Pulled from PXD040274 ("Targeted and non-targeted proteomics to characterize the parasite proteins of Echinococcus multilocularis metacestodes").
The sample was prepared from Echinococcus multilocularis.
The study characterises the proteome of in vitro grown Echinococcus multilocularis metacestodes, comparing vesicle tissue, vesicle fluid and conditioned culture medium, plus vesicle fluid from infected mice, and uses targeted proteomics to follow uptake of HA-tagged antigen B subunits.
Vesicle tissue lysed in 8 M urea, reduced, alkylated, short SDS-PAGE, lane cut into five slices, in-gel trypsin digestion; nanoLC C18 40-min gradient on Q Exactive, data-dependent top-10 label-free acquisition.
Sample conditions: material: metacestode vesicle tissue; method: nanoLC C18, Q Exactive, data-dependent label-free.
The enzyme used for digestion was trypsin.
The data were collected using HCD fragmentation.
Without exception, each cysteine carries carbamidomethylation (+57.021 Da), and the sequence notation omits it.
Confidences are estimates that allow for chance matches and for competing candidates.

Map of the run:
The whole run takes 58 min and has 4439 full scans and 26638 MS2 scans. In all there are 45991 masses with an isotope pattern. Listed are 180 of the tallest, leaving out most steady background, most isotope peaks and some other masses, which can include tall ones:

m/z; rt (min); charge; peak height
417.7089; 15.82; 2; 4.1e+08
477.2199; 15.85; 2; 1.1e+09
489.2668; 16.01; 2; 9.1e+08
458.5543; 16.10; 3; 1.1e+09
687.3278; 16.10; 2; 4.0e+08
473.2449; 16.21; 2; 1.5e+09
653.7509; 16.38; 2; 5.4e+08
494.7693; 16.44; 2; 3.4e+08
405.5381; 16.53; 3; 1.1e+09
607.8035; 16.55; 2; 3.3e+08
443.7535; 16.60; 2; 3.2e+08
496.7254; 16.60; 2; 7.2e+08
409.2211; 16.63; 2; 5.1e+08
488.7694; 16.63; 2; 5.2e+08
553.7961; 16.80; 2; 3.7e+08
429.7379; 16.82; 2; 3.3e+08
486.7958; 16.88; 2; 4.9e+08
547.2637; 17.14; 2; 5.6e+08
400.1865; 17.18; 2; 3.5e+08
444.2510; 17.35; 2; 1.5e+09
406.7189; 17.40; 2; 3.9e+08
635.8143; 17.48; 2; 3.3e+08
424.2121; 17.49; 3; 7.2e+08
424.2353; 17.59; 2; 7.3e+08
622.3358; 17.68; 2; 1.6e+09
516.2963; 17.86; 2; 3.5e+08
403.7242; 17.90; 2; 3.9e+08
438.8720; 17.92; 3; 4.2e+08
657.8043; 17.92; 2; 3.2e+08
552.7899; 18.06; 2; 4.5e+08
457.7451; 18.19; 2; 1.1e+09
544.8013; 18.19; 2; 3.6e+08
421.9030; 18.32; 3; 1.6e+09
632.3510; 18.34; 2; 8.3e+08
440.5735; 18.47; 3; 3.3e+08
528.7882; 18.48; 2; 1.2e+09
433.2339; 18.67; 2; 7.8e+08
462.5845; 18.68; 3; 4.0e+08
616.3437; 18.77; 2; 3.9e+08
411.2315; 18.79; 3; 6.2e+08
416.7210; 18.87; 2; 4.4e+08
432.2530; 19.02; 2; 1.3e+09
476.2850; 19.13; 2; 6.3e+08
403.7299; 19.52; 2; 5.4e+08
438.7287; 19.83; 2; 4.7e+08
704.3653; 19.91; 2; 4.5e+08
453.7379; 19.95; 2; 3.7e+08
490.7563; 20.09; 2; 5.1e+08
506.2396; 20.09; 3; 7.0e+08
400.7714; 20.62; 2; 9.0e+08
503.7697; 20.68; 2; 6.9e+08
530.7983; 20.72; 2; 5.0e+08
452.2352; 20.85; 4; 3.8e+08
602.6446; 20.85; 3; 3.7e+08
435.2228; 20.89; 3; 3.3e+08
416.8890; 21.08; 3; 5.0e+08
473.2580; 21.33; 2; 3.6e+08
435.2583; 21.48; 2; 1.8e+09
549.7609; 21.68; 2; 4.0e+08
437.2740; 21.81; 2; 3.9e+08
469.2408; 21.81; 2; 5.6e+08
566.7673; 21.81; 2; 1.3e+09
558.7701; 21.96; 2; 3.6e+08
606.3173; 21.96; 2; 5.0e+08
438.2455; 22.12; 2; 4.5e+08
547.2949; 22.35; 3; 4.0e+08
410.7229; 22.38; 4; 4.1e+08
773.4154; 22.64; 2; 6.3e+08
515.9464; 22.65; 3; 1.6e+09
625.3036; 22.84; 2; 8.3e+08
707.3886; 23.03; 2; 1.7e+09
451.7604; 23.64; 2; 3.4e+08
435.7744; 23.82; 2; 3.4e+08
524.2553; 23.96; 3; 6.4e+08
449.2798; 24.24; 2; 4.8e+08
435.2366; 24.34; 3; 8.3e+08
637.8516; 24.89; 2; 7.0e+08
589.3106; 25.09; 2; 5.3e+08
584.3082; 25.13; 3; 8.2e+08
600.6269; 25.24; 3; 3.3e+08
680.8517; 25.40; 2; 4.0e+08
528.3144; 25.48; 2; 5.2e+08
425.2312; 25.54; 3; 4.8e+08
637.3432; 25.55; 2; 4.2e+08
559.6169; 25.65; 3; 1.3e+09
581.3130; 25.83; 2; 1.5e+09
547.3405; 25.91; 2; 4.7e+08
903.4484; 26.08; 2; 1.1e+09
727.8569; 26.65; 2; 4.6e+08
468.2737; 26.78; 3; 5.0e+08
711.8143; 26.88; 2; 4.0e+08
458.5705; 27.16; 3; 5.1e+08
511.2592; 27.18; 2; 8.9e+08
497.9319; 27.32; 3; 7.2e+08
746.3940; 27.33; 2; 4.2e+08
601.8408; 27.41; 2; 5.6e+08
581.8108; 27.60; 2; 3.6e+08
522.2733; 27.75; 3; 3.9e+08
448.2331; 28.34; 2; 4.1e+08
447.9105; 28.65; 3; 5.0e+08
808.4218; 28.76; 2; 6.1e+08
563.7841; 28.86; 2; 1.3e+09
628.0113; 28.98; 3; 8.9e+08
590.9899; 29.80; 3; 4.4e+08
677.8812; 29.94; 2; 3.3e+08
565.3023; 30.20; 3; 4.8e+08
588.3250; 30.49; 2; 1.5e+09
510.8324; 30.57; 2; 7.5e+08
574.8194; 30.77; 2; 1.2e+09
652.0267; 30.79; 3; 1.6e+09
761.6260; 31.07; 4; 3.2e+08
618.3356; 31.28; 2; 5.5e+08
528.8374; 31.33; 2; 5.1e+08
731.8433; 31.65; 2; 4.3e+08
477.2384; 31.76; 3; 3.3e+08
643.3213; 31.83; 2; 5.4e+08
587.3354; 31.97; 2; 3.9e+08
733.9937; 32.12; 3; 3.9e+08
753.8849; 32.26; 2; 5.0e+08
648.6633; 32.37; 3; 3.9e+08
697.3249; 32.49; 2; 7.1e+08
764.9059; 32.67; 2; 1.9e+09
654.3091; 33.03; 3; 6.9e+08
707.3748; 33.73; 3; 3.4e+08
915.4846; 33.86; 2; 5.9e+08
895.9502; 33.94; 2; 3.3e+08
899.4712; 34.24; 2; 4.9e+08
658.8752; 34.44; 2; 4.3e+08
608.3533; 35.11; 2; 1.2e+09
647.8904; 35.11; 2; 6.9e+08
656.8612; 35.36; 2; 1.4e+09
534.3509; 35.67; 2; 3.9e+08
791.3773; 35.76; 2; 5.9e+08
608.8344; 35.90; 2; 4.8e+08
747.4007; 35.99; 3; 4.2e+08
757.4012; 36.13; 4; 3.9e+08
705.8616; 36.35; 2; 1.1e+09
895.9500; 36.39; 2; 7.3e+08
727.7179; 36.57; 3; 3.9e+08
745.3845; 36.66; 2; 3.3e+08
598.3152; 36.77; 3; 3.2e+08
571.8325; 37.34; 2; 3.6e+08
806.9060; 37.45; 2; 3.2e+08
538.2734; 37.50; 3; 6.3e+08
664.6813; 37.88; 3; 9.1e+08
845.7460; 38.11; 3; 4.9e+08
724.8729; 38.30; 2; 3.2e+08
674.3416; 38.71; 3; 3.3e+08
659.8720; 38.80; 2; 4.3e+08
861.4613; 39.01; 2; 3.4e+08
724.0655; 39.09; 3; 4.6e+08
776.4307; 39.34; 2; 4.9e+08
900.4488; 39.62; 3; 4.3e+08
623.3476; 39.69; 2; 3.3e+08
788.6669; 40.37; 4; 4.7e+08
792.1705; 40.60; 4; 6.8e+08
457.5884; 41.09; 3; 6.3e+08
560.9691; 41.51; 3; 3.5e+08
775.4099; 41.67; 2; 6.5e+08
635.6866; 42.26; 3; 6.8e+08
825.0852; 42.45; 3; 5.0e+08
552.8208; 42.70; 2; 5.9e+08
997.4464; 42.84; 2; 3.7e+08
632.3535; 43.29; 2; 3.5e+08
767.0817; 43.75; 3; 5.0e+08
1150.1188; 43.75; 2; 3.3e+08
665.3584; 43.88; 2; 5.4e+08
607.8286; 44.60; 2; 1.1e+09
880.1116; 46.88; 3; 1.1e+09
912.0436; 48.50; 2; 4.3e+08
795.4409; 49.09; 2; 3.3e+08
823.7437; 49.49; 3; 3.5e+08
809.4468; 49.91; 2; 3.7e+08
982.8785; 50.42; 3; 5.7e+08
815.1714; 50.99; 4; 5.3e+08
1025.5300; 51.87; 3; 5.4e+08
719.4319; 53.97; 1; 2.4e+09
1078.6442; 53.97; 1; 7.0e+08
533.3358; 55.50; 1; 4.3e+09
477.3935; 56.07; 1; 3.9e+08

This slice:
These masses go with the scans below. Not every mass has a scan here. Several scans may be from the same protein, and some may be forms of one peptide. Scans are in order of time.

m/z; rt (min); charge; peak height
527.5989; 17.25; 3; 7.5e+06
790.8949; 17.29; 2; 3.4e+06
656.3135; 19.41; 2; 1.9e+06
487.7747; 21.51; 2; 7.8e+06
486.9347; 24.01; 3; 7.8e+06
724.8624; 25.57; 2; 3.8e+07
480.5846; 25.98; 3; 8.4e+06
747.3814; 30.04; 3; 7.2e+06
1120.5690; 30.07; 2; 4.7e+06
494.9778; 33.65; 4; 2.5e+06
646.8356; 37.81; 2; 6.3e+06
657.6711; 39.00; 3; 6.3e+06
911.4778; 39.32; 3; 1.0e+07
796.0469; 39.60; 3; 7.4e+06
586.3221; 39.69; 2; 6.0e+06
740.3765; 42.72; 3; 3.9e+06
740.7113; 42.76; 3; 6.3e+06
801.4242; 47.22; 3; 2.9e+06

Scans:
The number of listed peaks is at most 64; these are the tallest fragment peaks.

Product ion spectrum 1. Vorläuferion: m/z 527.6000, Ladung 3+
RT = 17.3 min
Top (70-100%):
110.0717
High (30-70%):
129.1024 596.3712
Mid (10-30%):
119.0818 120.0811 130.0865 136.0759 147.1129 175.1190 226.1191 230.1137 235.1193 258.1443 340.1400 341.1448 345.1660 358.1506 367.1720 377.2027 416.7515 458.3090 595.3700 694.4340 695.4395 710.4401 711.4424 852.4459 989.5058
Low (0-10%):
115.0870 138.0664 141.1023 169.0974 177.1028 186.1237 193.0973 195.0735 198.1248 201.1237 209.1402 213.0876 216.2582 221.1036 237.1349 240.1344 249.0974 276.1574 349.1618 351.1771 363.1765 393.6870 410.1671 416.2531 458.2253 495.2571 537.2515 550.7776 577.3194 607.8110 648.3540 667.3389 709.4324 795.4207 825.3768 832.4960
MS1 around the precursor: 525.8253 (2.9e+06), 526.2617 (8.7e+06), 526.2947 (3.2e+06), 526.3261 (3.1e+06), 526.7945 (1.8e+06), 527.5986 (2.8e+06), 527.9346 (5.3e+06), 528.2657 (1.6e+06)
Candidates:
* TQHPQHGFASLTEK | confident
From: Expressed protein (EmuJ_000301400, A0A068Y089)
Peaks accounted for: {"immonium H": 110.0717, "y1-H2O": 129.1024, "y1": 147.1129, "y1-NH3": 130.0865, "b3": 367.1720, "y8": 852.4459, "immonium F": 120.0811, "int HP": 235.1193, "y3": 377.2027, "y9": 989.5058, "b2": 230.1137, "int PQ": 226.1191, "y2-H2O": 258.1443, "y6": 648.3540, "y4-NH3++": 237.1349, "y11++": 607.8110, "y5": 577.3194, "y7": 795.4207, "y9++": 495.2571, "y2": 276.1574, "b3-H2O": 349.1618, "int SL": 201.1237, "b10-H2O++": 537.2515, "int QHP": 363.1765, "b2-NH3": 213.0876, "b7++": 393.6870, "int PQ-CO": 198.1248, "y10-NH3++": 550.7776, "y12-H2O++": 667.3389}

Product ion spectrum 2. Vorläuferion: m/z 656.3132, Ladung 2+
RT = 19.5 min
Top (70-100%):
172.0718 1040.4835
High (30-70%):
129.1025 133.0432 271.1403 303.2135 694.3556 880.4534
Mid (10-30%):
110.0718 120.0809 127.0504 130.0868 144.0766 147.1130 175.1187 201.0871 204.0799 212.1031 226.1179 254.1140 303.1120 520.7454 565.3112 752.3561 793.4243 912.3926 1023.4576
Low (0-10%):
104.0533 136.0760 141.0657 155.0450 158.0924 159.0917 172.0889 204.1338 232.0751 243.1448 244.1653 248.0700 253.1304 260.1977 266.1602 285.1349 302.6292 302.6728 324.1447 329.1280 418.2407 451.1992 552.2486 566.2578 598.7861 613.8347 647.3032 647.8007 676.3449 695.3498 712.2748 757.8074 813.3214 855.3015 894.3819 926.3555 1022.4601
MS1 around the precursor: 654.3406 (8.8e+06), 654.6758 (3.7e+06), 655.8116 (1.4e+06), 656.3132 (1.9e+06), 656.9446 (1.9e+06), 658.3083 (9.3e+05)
Candidates:
* NGVCSVEFDRK at M+1 | confident
From: Expressed protein (EmuJ_000301400, A0A068Y089)
Peaks accounted for: {"b2": 172.0718, "y8": 1040.4835, "b3": 271.1403, "y1-H2O": 129.1025, "y7": 880.4534, "immonium C(cam)": 133.0432, "y5": 694.3556, "y2": 303.2135, "y1": 147.1130, "y6": 793.4243, "b3-NH3": 254.1140, "y4": 565.3112, "a2": 144.0766, "y8++": 520.7454, "y1-NH3": 130.0868, "immonium F": 120.0809, "y8-NH3": 1023.4576, "a3": 243.1448, "b3-H2O": 253.1304, "y3": 418.2407, "b2-NH3": 155.0450, "y10++": 598.7861, "int CS": 248.0700, "parent-NH3++ iso1": 647.8007, "parent-NH3++": 647.3032, "y5-H2O": 676.3449}

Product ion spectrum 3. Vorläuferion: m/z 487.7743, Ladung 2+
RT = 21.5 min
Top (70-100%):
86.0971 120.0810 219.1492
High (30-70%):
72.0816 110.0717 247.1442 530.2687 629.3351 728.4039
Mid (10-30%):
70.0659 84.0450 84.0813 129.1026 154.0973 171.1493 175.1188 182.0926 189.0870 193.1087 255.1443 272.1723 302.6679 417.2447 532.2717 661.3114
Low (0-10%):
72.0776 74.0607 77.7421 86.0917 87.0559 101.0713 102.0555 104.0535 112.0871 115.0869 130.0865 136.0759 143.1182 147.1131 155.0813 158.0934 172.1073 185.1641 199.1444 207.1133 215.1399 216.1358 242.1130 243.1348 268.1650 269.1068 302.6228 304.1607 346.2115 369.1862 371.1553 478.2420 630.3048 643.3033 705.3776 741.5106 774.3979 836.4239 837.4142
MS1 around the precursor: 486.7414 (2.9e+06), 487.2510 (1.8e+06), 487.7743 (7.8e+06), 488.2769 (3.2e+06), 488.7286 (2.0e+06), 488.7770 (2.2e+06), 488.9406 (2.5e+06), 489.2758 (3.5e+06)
Candidates:
* FVVVGSNPR | confident
From: Expressed protein (EmuJ_000301400, A0A068Y089)
Peaks accounted for: {"immonium F": 120.0810, "a2": 219.1492, "b2": 247.1442, "y5": 530.2687, "immonium V": 72.0816, "y6": 629.3351, "y7": 728.4039, "y1": 175.1188, "int VV-CO": 171.1493, "y2-NH3": 255.1443, "immonium P": 70.0659, "y2": 272.1723, "b3": 346.2115, "int VV": 199.1444, "immonium R-NH3": 112.0871, "y3-NH3": 369.1862, "y1-NH3": 158.0934, "immonium N": 87.0559}

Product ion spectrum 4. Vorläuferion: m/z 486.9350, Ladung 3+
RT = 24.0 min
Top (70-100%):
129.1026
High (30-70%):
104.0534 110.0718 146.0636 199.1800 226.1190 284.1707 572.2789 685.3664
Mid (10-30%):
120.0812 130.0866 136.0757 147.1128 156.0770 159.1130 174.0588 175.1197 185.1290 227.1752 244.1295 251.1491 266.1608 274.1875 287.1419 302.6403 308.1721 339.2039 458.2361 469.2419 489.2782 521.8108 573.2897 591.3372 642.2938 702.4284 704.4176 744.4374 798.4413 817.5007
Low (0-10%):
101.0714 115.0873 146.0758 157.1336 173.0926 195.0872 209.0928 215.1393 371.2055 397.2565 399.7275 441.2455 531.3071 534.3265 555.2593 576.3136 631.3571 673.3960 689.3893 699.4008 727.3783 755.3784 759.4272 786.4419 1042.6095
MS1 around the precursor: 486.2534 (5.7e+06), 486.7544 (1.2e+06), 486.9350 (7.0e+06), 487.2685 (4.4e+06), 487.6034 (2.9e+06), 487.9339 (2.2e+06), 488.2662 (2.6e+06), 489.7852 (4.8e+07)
Candidates:
* [Acetyl]-MDKPQIIGHLHK | confident
From: Expressed protein (EmuJ_000301400, A0A068Y089)
Peaks accounted for: {"y1-H2O": 129.1026, "a1": 146.0636, "immonium M": 104.0534, "immonium H": 110.0718, "y2": 284.1707, "y2-H2O": 266.1608, "b1": 174.0588, "y5": 591.3372, "y1-NH3": 130.0866, "int IGH": 308.1721, "y1": 147.1128, "b5": 642.2938, "y6": 704.4176, "int PQI": 339.2039, "y7": 817.5007, "y9++": 521.8108, "int DKPQ": 469.2419, "y9": 1042.6095, "b3++": 209.0928, "b6": 755.3784, "y3": 397.2565, "immonium Q": 101.0714, "a6": 727.3783}

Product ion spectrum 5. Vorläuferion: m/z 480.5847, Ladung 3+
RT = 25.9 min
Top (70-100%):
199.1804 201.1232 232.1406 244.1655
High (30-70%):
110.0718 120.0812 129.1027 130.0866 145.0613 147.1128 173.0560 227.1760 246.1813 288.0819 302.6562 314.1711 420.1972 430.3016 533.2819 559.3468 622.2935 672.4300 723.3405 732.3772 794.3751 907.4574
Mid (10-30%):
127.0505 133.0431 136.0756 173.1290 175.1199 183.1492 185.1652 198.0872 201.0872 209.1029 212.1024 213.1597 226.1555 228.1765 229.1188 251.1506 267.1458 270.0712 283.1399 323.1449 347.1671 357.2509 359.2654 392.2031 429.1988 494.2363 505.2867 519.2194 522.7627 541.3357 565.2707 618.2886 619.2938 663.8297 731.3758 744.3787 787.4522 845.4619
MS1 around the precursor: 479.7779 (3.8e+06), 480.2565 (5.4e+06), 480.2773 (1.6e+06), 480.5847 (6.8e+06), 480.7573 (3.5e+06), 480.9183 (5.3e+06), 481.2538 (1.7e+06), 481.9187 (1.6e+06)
Candidates:
* LPNAHLATGAFDGR | confident
From: Expressed protein (EmuJ_000301400, A0A068Y089)
Peaks accounted for: {"y2": 232.1406, "immonium F": 120.0812, "y8": 794.3751, "immonium H": 110.0718, "y7": 723.3405, "y6": 622.2935, "b5": 533.2819, "y9": 907.4574, "int PNAH": 420.1972, "y1": 175.1199, "y4": 494.2363, "y3": 347.1671, "y5++": 283.1399, "a2": 183.1492, "y13++": 663.8297, "y5": 565.2707, "b5++": 267.1458, "a5": 505.2867, "int NAH": 323.1449, "y10++": 522.7627}
Further peaks fit a co-eluting peptide: DGDIEAIVK (2+), giving y1 147.1128, b2 173.0560, y2 246.1813, b3 288.0819, y3 359.2654, y4 430.3016, y5 559.3468, y6 672.4300, y7 787.4522

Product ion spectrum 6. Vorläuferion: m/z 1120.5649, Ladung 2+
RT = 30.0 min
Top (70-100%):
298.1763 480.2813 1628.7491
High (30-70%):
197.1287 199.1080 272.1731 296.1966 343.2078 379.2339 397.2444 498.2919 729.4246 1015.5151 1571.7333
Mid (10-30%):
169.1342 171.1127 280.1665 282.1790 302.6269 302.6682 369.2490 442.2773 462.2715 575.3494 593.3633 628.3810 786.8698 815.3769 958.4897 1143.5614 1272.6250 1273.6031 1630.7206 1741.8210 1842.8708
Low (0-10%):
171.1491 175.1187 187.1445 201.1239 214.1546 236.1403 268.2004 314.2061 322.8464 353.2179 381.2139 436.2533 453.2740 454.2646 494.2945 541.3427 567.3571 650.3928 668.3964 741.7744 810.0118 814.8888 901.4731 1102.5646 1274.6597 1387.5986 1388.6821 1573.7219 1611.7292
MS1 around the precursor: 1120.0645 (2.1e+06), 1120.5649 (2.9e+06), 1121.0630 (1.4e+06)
Candidates:
* TPVVTIGPSDEQGGGDTSVVAPR at M+1 | confident
From: Expressed protein (EmuJ_000301400, A0A068Y089)
Peaks accounted for: {"b3": 298.1763, "y17": 1628.7491, "b5-H2O": 480.2813, "b4": 397.2444, "int PVV": 296.1966, "int PV": 197.1287, "y7": 729.4246, "y16": 1571.7333, "b4-H2O": 379.2339, "y11": 1015.5151, "y3": 343.2078, "b2": 199.1080, "b5": 498.2919, "y2": 272.1731, "y13": 1272.6250, "b3-H2O": 280.1665, "int PV-CO": 169.1342, "b6-H2O": 593.3633, "a2": 171.1127, "y4": 442.2773, "a4": 369.2490, "y12": 1143.5614, "y18": 1741.8210, "y19": 1842.8708, "y6": 628.3810, "y10": 958.4897, "int VT": 201.1239, "y1": 175.1187, "b7-H2O": 650.3928, "y5": 541.3427, "y9": 901.4731, "int VTI": 314.2061, "b17": 1611.7292, "y17++": 814.8888, "b7": 668.3964}

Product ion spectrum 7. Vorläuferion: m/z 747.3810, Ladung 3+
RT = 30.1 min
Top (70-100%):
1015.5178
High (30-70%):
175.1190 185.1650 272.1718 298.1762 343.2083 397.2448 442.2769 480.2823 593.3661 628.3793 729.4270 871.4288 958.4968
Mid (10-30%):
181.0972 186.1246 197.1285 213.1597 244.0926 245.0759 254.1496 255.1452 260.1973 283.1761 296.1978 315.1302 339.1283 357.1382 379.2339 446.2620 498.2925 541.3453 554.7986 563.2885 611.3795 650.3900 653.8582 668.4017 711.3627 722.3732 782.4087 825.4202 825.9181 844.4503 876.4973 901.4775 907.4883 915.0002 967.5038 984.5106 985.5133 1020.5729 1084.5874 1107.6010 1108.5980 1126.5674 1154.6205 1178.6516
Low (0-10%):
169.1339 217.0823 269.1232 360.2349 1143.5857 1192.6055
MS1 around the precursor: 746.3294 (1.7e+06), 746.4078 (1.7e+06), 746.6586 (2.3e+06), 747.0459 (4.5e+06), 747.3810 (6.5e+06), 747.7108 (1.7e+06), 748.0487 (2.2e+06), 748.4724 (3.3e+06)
Candidates:
* TPVVTIGPSDEQGGGDTSVVAPR at M+1 | confident
From: Expressed protein (EmuJ_000301400, A0A068Y089)
Peaks accounted for: {"y11": 1015.5178, "y3": 343.2083, "y4": 442.2769, "y2": 272.1718, "y7": 729.4270, "y6": 628.3793, "y10": 958.4968, "y1": 175.1190, "b6-H2O": 593.3661, "b3": 298.1762, "y18++": 871.4288, "b4": 397.2448, "b5-H2O": 480.2823, "y9": 901.4775, "y5": 541.3453, "b5": 498.2925, "y8": 844.4503, "int PVV": 296.1978, "b7": 668.4017, "b10": 967.5038, "int PV": 197.1285, "b6": 611.3795, "b4-H2O": 379.2339, "int DE": 245.0759, "int GPSD": 357.1382, "y2-NH3": 255.1452, "b7-H2O": 650.3900, "y12-H2O++": 563.2885, "b2-H2O": 181.0972, "int EQG": 315.1302, "y12": 1143.5857, "int PV-CO": 169.1339, "int DT": 217.0823}

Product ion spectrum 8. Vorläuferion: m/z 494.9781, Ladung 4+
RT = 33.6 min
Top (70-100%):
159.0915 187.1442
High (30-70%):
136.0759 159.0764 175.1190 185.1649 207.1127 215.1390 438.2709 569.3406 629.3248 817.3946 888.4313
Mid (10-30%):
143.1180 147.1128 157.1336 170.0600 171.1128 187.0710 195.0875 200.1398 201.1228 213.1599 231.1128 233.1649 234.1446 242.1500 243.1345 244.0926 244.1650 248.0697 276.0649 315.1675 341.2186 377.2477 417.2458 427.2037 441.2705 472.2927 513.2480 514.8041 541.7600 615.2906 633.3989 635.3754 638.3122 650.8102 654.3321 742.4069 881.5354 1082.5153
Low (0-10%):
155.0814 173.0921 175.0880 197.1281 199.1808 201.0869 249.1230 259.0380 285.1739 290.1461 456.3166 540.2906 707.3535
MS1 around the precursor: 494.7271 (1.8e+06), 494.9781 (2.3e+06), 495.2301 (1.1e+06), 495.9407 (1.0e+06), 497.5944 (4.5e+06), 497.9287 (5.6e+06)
Candidates:
* DCWTLAFGHAYNIHDR at M+1 | confident
From: Expressed protein (EmuJ_000301400, A0A068Y089)
Peaks accounted for: {"immonium W": 159.0915, "y1": 175.1190, "immonium Y": 136.0759, "y7": 888.4313, "y6": 817.3946, "b2": 276.0649, "y11++": 650.8102, "y3": 427.2037, "y9++": 541.7600, "y5": 654.3321, "y8++": 513.2480, "y10++": 615.2906, "a2": 248.0697, "y9": 1082.5153, "y12++": 707.3535, "y4": 540.2906, "y2": 290.1461}

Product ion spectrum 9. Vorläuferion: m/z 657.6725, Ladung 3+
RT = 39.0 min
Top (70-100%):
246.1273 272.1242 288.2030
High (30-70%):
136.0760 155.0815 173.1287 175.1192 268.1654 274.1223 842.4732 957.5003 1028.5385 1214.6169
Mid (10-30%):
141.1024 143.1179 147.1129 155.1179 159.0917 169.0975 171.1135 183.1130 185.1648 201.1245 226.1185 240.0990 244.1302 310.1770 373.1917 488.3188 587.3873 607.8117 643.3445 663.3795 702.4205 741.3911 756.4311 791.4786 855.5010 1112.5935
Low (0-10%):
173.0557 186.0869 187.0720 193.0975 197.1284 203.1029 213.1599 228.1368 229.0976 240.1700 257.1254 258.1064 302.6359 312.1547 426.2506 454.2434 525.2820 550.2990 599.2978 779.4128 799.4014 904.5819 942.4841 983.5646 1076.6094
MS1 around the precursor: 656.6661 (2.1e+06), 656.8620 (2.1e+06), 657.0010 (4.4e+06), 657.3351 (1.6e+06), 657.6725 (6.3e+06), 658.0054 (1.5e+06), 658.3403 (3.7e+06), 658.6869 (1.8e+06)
Candidates:
* CLVAGYDNGDIKLFDLR at M+2 | likely
* CLVAGYDN[Deamidated]GDIKLFDLR at M+1 | unlikely
From: Expressed protein (EmuJ_000301400, A0A068Y089)
Peaks accounted for, assuming the first: {"a2": 246.1273, "y2": 288.2030, "immonium Y": 136.0760, "y1": 175.1192, "b2": 274.1223, "b3": 373.1917, "y5": 663.3795, "y6": 791.4786, "int VAG": 228.1368, "y4": 550.2990, "y9": 1076.6094}

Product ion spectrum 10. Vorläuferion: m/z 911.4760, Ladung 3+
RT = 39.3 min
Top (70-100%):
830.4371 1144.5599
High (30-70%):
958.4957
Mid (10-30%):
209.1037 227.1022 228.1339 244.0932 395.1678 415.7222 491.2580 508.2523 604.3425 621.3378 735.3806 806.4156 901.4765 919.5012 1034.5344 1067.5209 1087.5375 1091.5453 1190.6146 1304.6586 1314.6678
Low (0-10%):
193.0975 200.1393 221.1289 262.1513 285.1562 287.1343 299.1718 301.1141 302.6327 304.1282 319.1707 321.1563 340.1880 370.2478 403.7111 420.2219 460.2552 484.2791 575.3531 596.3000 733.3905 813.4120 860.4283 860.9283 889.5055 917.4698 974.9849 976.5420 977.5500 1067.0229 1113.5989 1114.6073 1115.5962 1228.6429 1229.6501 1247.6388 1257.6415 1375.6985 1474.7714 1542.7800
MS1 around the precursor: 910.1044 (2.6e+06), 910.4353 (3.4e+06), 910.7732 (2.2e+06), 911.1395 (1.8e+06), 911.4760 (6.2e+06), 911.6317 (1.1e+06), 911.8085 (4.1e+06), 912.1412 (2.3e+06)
Candidates:
* AHGEIINAIDGVGGLGIGEGAPEIATGSR at M+1 | confident
From: Expressed protein (EmuJ_000301400, A0A068Y089)
Peaks accounted for: {"y8": 830.4371, "y12": 1144.5599, "y10": 958.4957, "b8": 806.4156, "y14": 1314.6678, "b11": 1091.5453, "y11": 1087.5375, "y6": 604.3425, "b9": 919.5012, "y5": 491.2580, "y9": 901.4765, "b12": 1190.6146, "b6": 621.3378, "b5": 508.2523, "b14": 1304.6586, "y8++": 415.7222, "b7": 735.3806, "int IN": 228.1339, "b4": 395.1678, "b2": 209.1037, "int PE": 227.1022, "b10": 1034.5344, "int GEG": 244.0932, "y4": 420.2219, "y2": 262.1513, "y13": 1257.6415, "int GGLG": 285.1562, "b16": 1474.7714, "b8++": 403.7111, "b13": 1247.6388, "int IN-CO": 200.1393, "int INA": 299.1718, "y3": 319.1707, "y7": 733.3905, "y8-NH3": 813.4120, "int PEI": 340.1880, "b9++": 460.2552}

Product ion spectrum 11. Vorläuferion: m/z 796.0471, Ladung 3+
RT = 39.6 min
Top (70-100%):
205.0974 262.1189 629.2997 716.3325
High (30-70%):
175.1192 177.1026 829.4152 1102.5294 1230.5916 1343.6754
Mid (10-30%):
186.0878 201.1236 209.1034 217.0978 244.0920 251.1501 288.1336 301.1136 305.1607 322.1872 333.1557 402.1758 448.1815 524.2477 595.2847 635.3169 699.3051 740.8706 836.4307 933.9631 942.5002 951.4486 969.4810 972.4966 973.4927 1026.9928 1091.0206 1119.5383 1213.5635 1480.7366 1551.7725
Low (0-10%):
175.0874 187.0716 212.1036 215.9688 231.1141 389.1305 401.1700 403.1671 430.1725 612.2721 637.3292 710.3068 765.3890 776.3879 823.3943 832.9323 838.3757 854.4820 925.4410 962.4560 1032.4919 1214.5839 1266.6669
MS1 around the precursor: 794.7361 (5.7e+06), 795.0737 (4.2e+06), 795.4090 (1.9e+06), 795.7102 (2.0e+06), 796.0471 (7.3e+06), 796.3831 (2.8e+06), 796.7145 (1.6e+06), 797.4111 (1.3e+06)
Candidates:
* FGGADASDIAHLQCLLSPNNER at M+1 | confident
From: Uncharacterized protein (EmuJ_000141600, A0A087VZ51)
Peaks accounted for: {"y6": 716.3325, "b3": 262.1189, "y5": 629.2997, "b2": 205.0974, "y10": 1230.5916, "y7": 829.4152, "y9": 1102.5294, "y11": 1343.6754, "a2": 177.1026, "y1": 175.1192, "y12++": 740.8706, "a4": 305.1607, "y8": 942.5002, "int GGAD": 301.1136, "y12": 1480.7366, "y16++": 933.9631, "y21++": 1119.5383, "y18++": 1026.9928, "y17++": 969.4810, "int NE": 244.0920, "int IAH": 322.1872, "y10-NH3": 1213.5635, "y20++": 1091.0206, "int HL": 251.1501, "int GGA": 186.0878, "y13": 1551.7725, "int LS": 201.1236, "b5": 448.1815, "int AH": 209.1034, "b4": 333.1557, "y6-NH3": 699.3051, "y5-NH3": 612.2721, "y13++": 776.3879, "b5-H2O": 430.1725, "int AD": 187.0716, "int DASD": 389.1305, "y14++": 832.9323, "int PN": 212.1036, "y16-NH3++": 925.4410, "b20-H2O++": 1032.4919}

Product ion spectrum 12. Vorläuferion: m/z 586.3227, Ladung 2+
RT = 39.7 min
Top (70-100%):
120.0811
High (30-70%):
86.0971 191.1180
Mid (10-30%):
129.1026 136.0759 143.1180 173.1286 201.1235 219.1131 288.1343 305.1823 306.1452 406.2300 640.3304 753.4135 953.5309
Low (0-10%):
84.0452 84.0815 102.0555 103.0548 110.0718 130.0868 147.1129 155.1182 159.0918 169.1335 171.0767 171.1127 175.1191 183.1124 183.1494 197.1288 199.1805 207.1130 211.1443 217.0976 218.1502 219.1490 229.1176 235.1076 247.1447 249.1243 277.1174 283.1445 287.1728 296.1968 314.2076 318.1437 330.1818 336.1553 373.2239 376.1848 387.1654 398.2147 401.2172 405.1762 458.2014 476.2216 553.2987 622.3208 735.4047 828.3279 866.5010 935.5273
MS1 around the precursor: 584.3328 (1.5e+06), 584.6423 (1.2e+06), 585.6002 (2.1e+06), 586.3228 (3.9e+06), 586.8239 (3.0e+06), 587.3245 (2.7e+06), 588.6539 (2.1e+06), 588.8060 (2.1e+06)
Candidates:
* AFSLLSFTSAK | confident
From: Uncharacterized protein (EmuJ_000141600, A0A087VZ51)
Peaks accounted for: {"immonium F": 120.0811, "a2": 191.1180, "immonium L/I": 86.0971, "y6": 640.3304, "b2": 219.1131, "y7": 753.4135, "b3-H2O": 288.1343, "y9": 953.5309, "b3": 306.1452, "y3": 305.1823, "y4": 406.2300, "y2-NH3": 201.1235, "y1-H2O": 129.1026, "y5": 553.2987, "y1": 147.1129, "immonium K-NH3": 84.0815, "int FS": 235.1076, "y2": 218.1502, "y8": 866.5010, "b4-H2O": 401.2172, "int FS-CO": 207.1130, "y1-NH3": 130.0868, "int SLL-H2O": 296.1968, "int SLL": 314.2076, "int SFT-H2O": 318.1437, "int FT": 249.1243, "int SFT": 336.1553, "y3-H2O": 287.1728, "y6-H2O": 622.3208, "y9-H2O": 935.5273, "int FS-H2O": 217.0976, "y7-H2O": 735.4047}

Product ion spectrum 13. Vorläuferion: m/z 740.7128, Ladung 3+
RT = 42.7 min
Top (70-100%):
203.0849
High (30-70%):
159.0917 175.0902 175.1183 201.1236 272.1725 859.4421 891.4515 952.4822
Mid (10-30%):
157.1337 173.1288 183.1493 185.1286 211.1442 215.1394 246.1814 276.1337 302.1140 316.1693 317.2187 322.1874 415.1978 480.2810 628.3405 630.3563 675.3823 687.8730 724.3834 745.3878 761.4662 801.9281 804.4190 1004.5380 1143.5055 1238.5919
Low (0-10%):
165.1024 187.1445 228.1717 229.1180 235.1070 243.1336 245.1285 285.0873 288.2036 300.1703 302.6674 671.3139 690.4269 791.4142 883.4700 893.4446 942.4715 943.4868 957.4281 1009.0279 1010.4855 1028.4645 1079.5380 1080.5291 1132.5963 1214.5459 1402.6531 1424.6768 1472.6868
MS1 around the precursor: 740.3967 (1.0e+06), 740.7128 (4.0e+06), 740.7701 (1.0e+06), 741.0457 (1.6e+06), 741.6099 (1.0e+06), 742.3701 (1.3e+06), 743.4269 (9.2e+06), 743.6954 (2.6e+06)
Candidates:
* MAIWDLDDGGRLDAPLYAVK at M+1 | confident
From: Expressed protein (EmuJ_000301400, A0A068Y089)
Peaks accounted for: {"b2": 203.0849, "a2": 175.0902, "immonium W": 159.0917, "y17++": 952.4822, "int DL-CO": 201.1236, "y16++": 859.4421, "y2": 246.1814, "int AI-CO": 157.1337, "y12++": 630.3563, "b3": 316.1693, "y3": 317.2187, "y15++": 801.9281, "int AI": 185.1286, "y4": 480.2810, "y13++": 687.8730, "int WD": 302.1140, "int PL-CO": 183.1493, "int PL": 211.1442, "int IWD": 415.1978, "y14++": 745.3878, "int DL": 229.1180, "int YA": 235.1070, "int IW": 300.1703, "y18++": 1009.0279, "y2-H2O": 228.1717}

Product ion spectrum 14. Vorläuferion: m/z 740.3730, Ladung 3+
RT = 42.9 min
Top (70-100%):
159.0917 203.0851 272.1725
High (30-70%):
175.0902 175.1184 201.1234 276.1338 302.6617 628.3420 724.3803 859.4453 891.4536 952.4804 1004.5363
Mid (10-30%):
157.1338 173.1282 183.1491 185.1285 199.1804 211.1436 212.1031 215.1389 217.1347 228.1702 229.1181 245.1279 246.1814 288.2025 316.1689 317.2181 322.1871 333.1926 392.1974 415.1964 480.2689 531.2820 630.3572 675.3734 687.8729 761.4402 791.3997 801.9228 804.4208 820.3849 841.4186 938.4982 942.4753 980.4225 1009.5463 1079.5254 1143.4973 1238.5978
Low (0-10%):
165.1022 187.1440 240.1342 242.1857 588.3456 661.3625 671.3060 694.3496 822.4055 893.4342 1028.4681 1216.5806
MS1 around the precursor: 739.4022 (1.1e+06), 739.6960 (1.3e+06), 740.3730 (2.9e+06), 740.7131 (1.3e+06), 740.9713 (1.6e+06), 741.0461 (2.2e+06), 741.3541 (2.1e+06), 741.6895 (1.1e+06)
Candidates:
* MAIWDLDDGGRLDAPLYAVK | probable
From: Expressed protein (EmuJ_000301400, A0A068Y089)
Peaks accounted for: {"b2": 203.0851, "immonium W": 159.0917, "a2": 175.0902, "y17++": 952.4804, "y16++": 859.4453, "b3": 316.1689, "y12++": 630.3572, "y2": 246.1814, "y15++": 801.9228, "y13++": 687.8729, "y3": 317.2181, "y2-H2O": 228.1702, "int IWD": 415.1964}

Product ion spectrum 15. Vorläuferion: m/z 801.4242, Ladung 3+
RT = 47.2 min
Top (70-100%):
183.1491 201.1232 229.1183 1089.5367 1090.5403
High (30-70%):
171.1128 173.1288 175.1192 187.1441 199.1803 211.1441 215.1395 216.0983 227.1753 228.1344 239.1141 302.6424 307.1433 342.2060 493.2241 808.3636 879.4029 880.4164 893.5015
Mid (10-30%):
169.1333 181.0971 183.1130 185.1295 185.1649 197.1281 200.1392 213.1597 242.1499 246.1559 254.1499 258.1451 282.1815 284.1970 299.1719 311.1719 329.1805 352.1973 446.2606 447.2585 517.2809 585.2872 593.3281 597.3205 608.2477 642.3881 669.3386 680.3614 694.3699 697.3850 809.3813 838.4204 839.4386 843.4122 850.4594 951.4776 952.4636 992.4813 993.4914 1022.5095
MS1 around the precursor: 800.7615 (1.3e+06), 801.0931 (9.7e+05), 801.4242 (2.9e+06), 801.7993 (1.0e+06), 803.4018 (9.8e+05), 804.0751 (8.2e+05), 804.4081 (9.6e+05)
Candidates:
* VELLQNITLASQ[Deamidated]PIASLDWCK at M+2 | possible
* VELLQNITLASQPIASLDWCK at M+3 | unlikely
From: Expressed protein (EmuJ_000301400, A0A068Y089)
Peaks accounted for, assuming the first: {"y9 iso1": 1090.5403, "b2": 229.1183, "a2": 201.1232, "y9": 1089.5367, "y7": 879.4029, "y6": 808.3636, "b3": 342.2060, "y3": 493.2241, "b8-H2O": 893.5015, "y2": 307.1433, "y4": 608.2477, "int NIT-H2O": 311.1719, "int PIA": 282.1815, "int PIASLD": 597.3205, "y8 iso1": 993.4914, "int NIT": 329.1805, "y8": 992.4813, "b6": 697.3850, "b6-NH3": 680.3614}

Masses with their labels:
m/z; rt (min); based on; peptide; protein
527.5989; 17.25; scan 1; TQHPQHGFASLTEK; Expressed protein (A0A068Y089)
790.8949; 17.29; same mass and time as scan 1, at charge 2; TQHPQHGFASLTEK; Expressed protein (A0A068Y089)
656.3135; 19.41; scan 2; NGVCSVEFDRK at M+1; Expressed protein (A0A068Y089)
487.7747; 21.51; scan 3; FVVVGSNPR; Expressed protein (A0A068Y089)
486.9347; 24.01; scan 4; [Acetyl]-MDKPQIIGHLHK; Expressed protein (A0A068Y089)
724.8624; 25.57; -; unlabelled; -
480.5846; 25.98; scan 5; LPNAHLATGAFDGR; Expressed protein (A0A068Y089)
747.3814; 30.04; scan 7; TPVVTIGPSDEQGGGDTSVVAPR at M+1; Expressed protein (A0A068Y089)
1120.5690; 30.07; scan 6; TPVVTIGPSDEQGGGDTSVVAPR at M+1; Expressed protein (A0A068Y089)
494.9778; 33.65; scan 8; DCWTLAFGHAYNIHDR at M+1; Expressed protein (A0A068Y089)
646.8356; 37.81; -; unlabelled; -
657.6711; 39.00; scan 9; CLVAGYDNGDIKLFDLR at M+2 (uncertain); Expressed protein (A0A068Y089)
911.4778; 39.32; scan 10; AHGEIINAIDGVGGLGIGEGAPEIATGSR at M+1; Expressed protein (A0A068Y089)
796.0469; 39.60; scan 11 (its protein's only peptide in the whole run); FGGADASDIAHLQCLLSPNNER at M+1; Uncharacterized protein (A0A087VZ51) (rests on one peptide)
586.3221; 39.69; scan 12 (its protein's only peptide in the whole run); AFSLLSFTSAK; Uncharacterized protein (A0A087VZ51) (rests on one peptide)
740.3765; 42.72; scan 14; MAIWDLDDGGRLDAPLYAVK; Expressed protein (A0A068Y089)
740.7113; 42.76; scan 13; MAIWDLDDGGRLDAPLYAVK at M+1; Expressed protein (A0A068Y089)
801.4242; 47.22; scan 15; VELLQNITLASQ[Deamidated]PIASLDWCK at M+2 (uncertain); Expressed protein (A0A068Y089)

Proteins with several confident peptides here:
- Scans 1, 2, 3, 4, 5, 6, 7, 8, 9, 10, 13, 14 and 15: 11 peptides of Expressed protein (EmuJ_000301400, A0A068Y089). These scans cover residues 1-12, 30-38, 75-137, 151-206, 218-228, 251-264 and 328-348 of its 374 residues.
- Scans 11 and 12: 2 peptides of Uncharacterized protein (EmuJ_000141600, A0A087VZ51). These scans cover residues 38-48 and 56-77 of its 280 residues.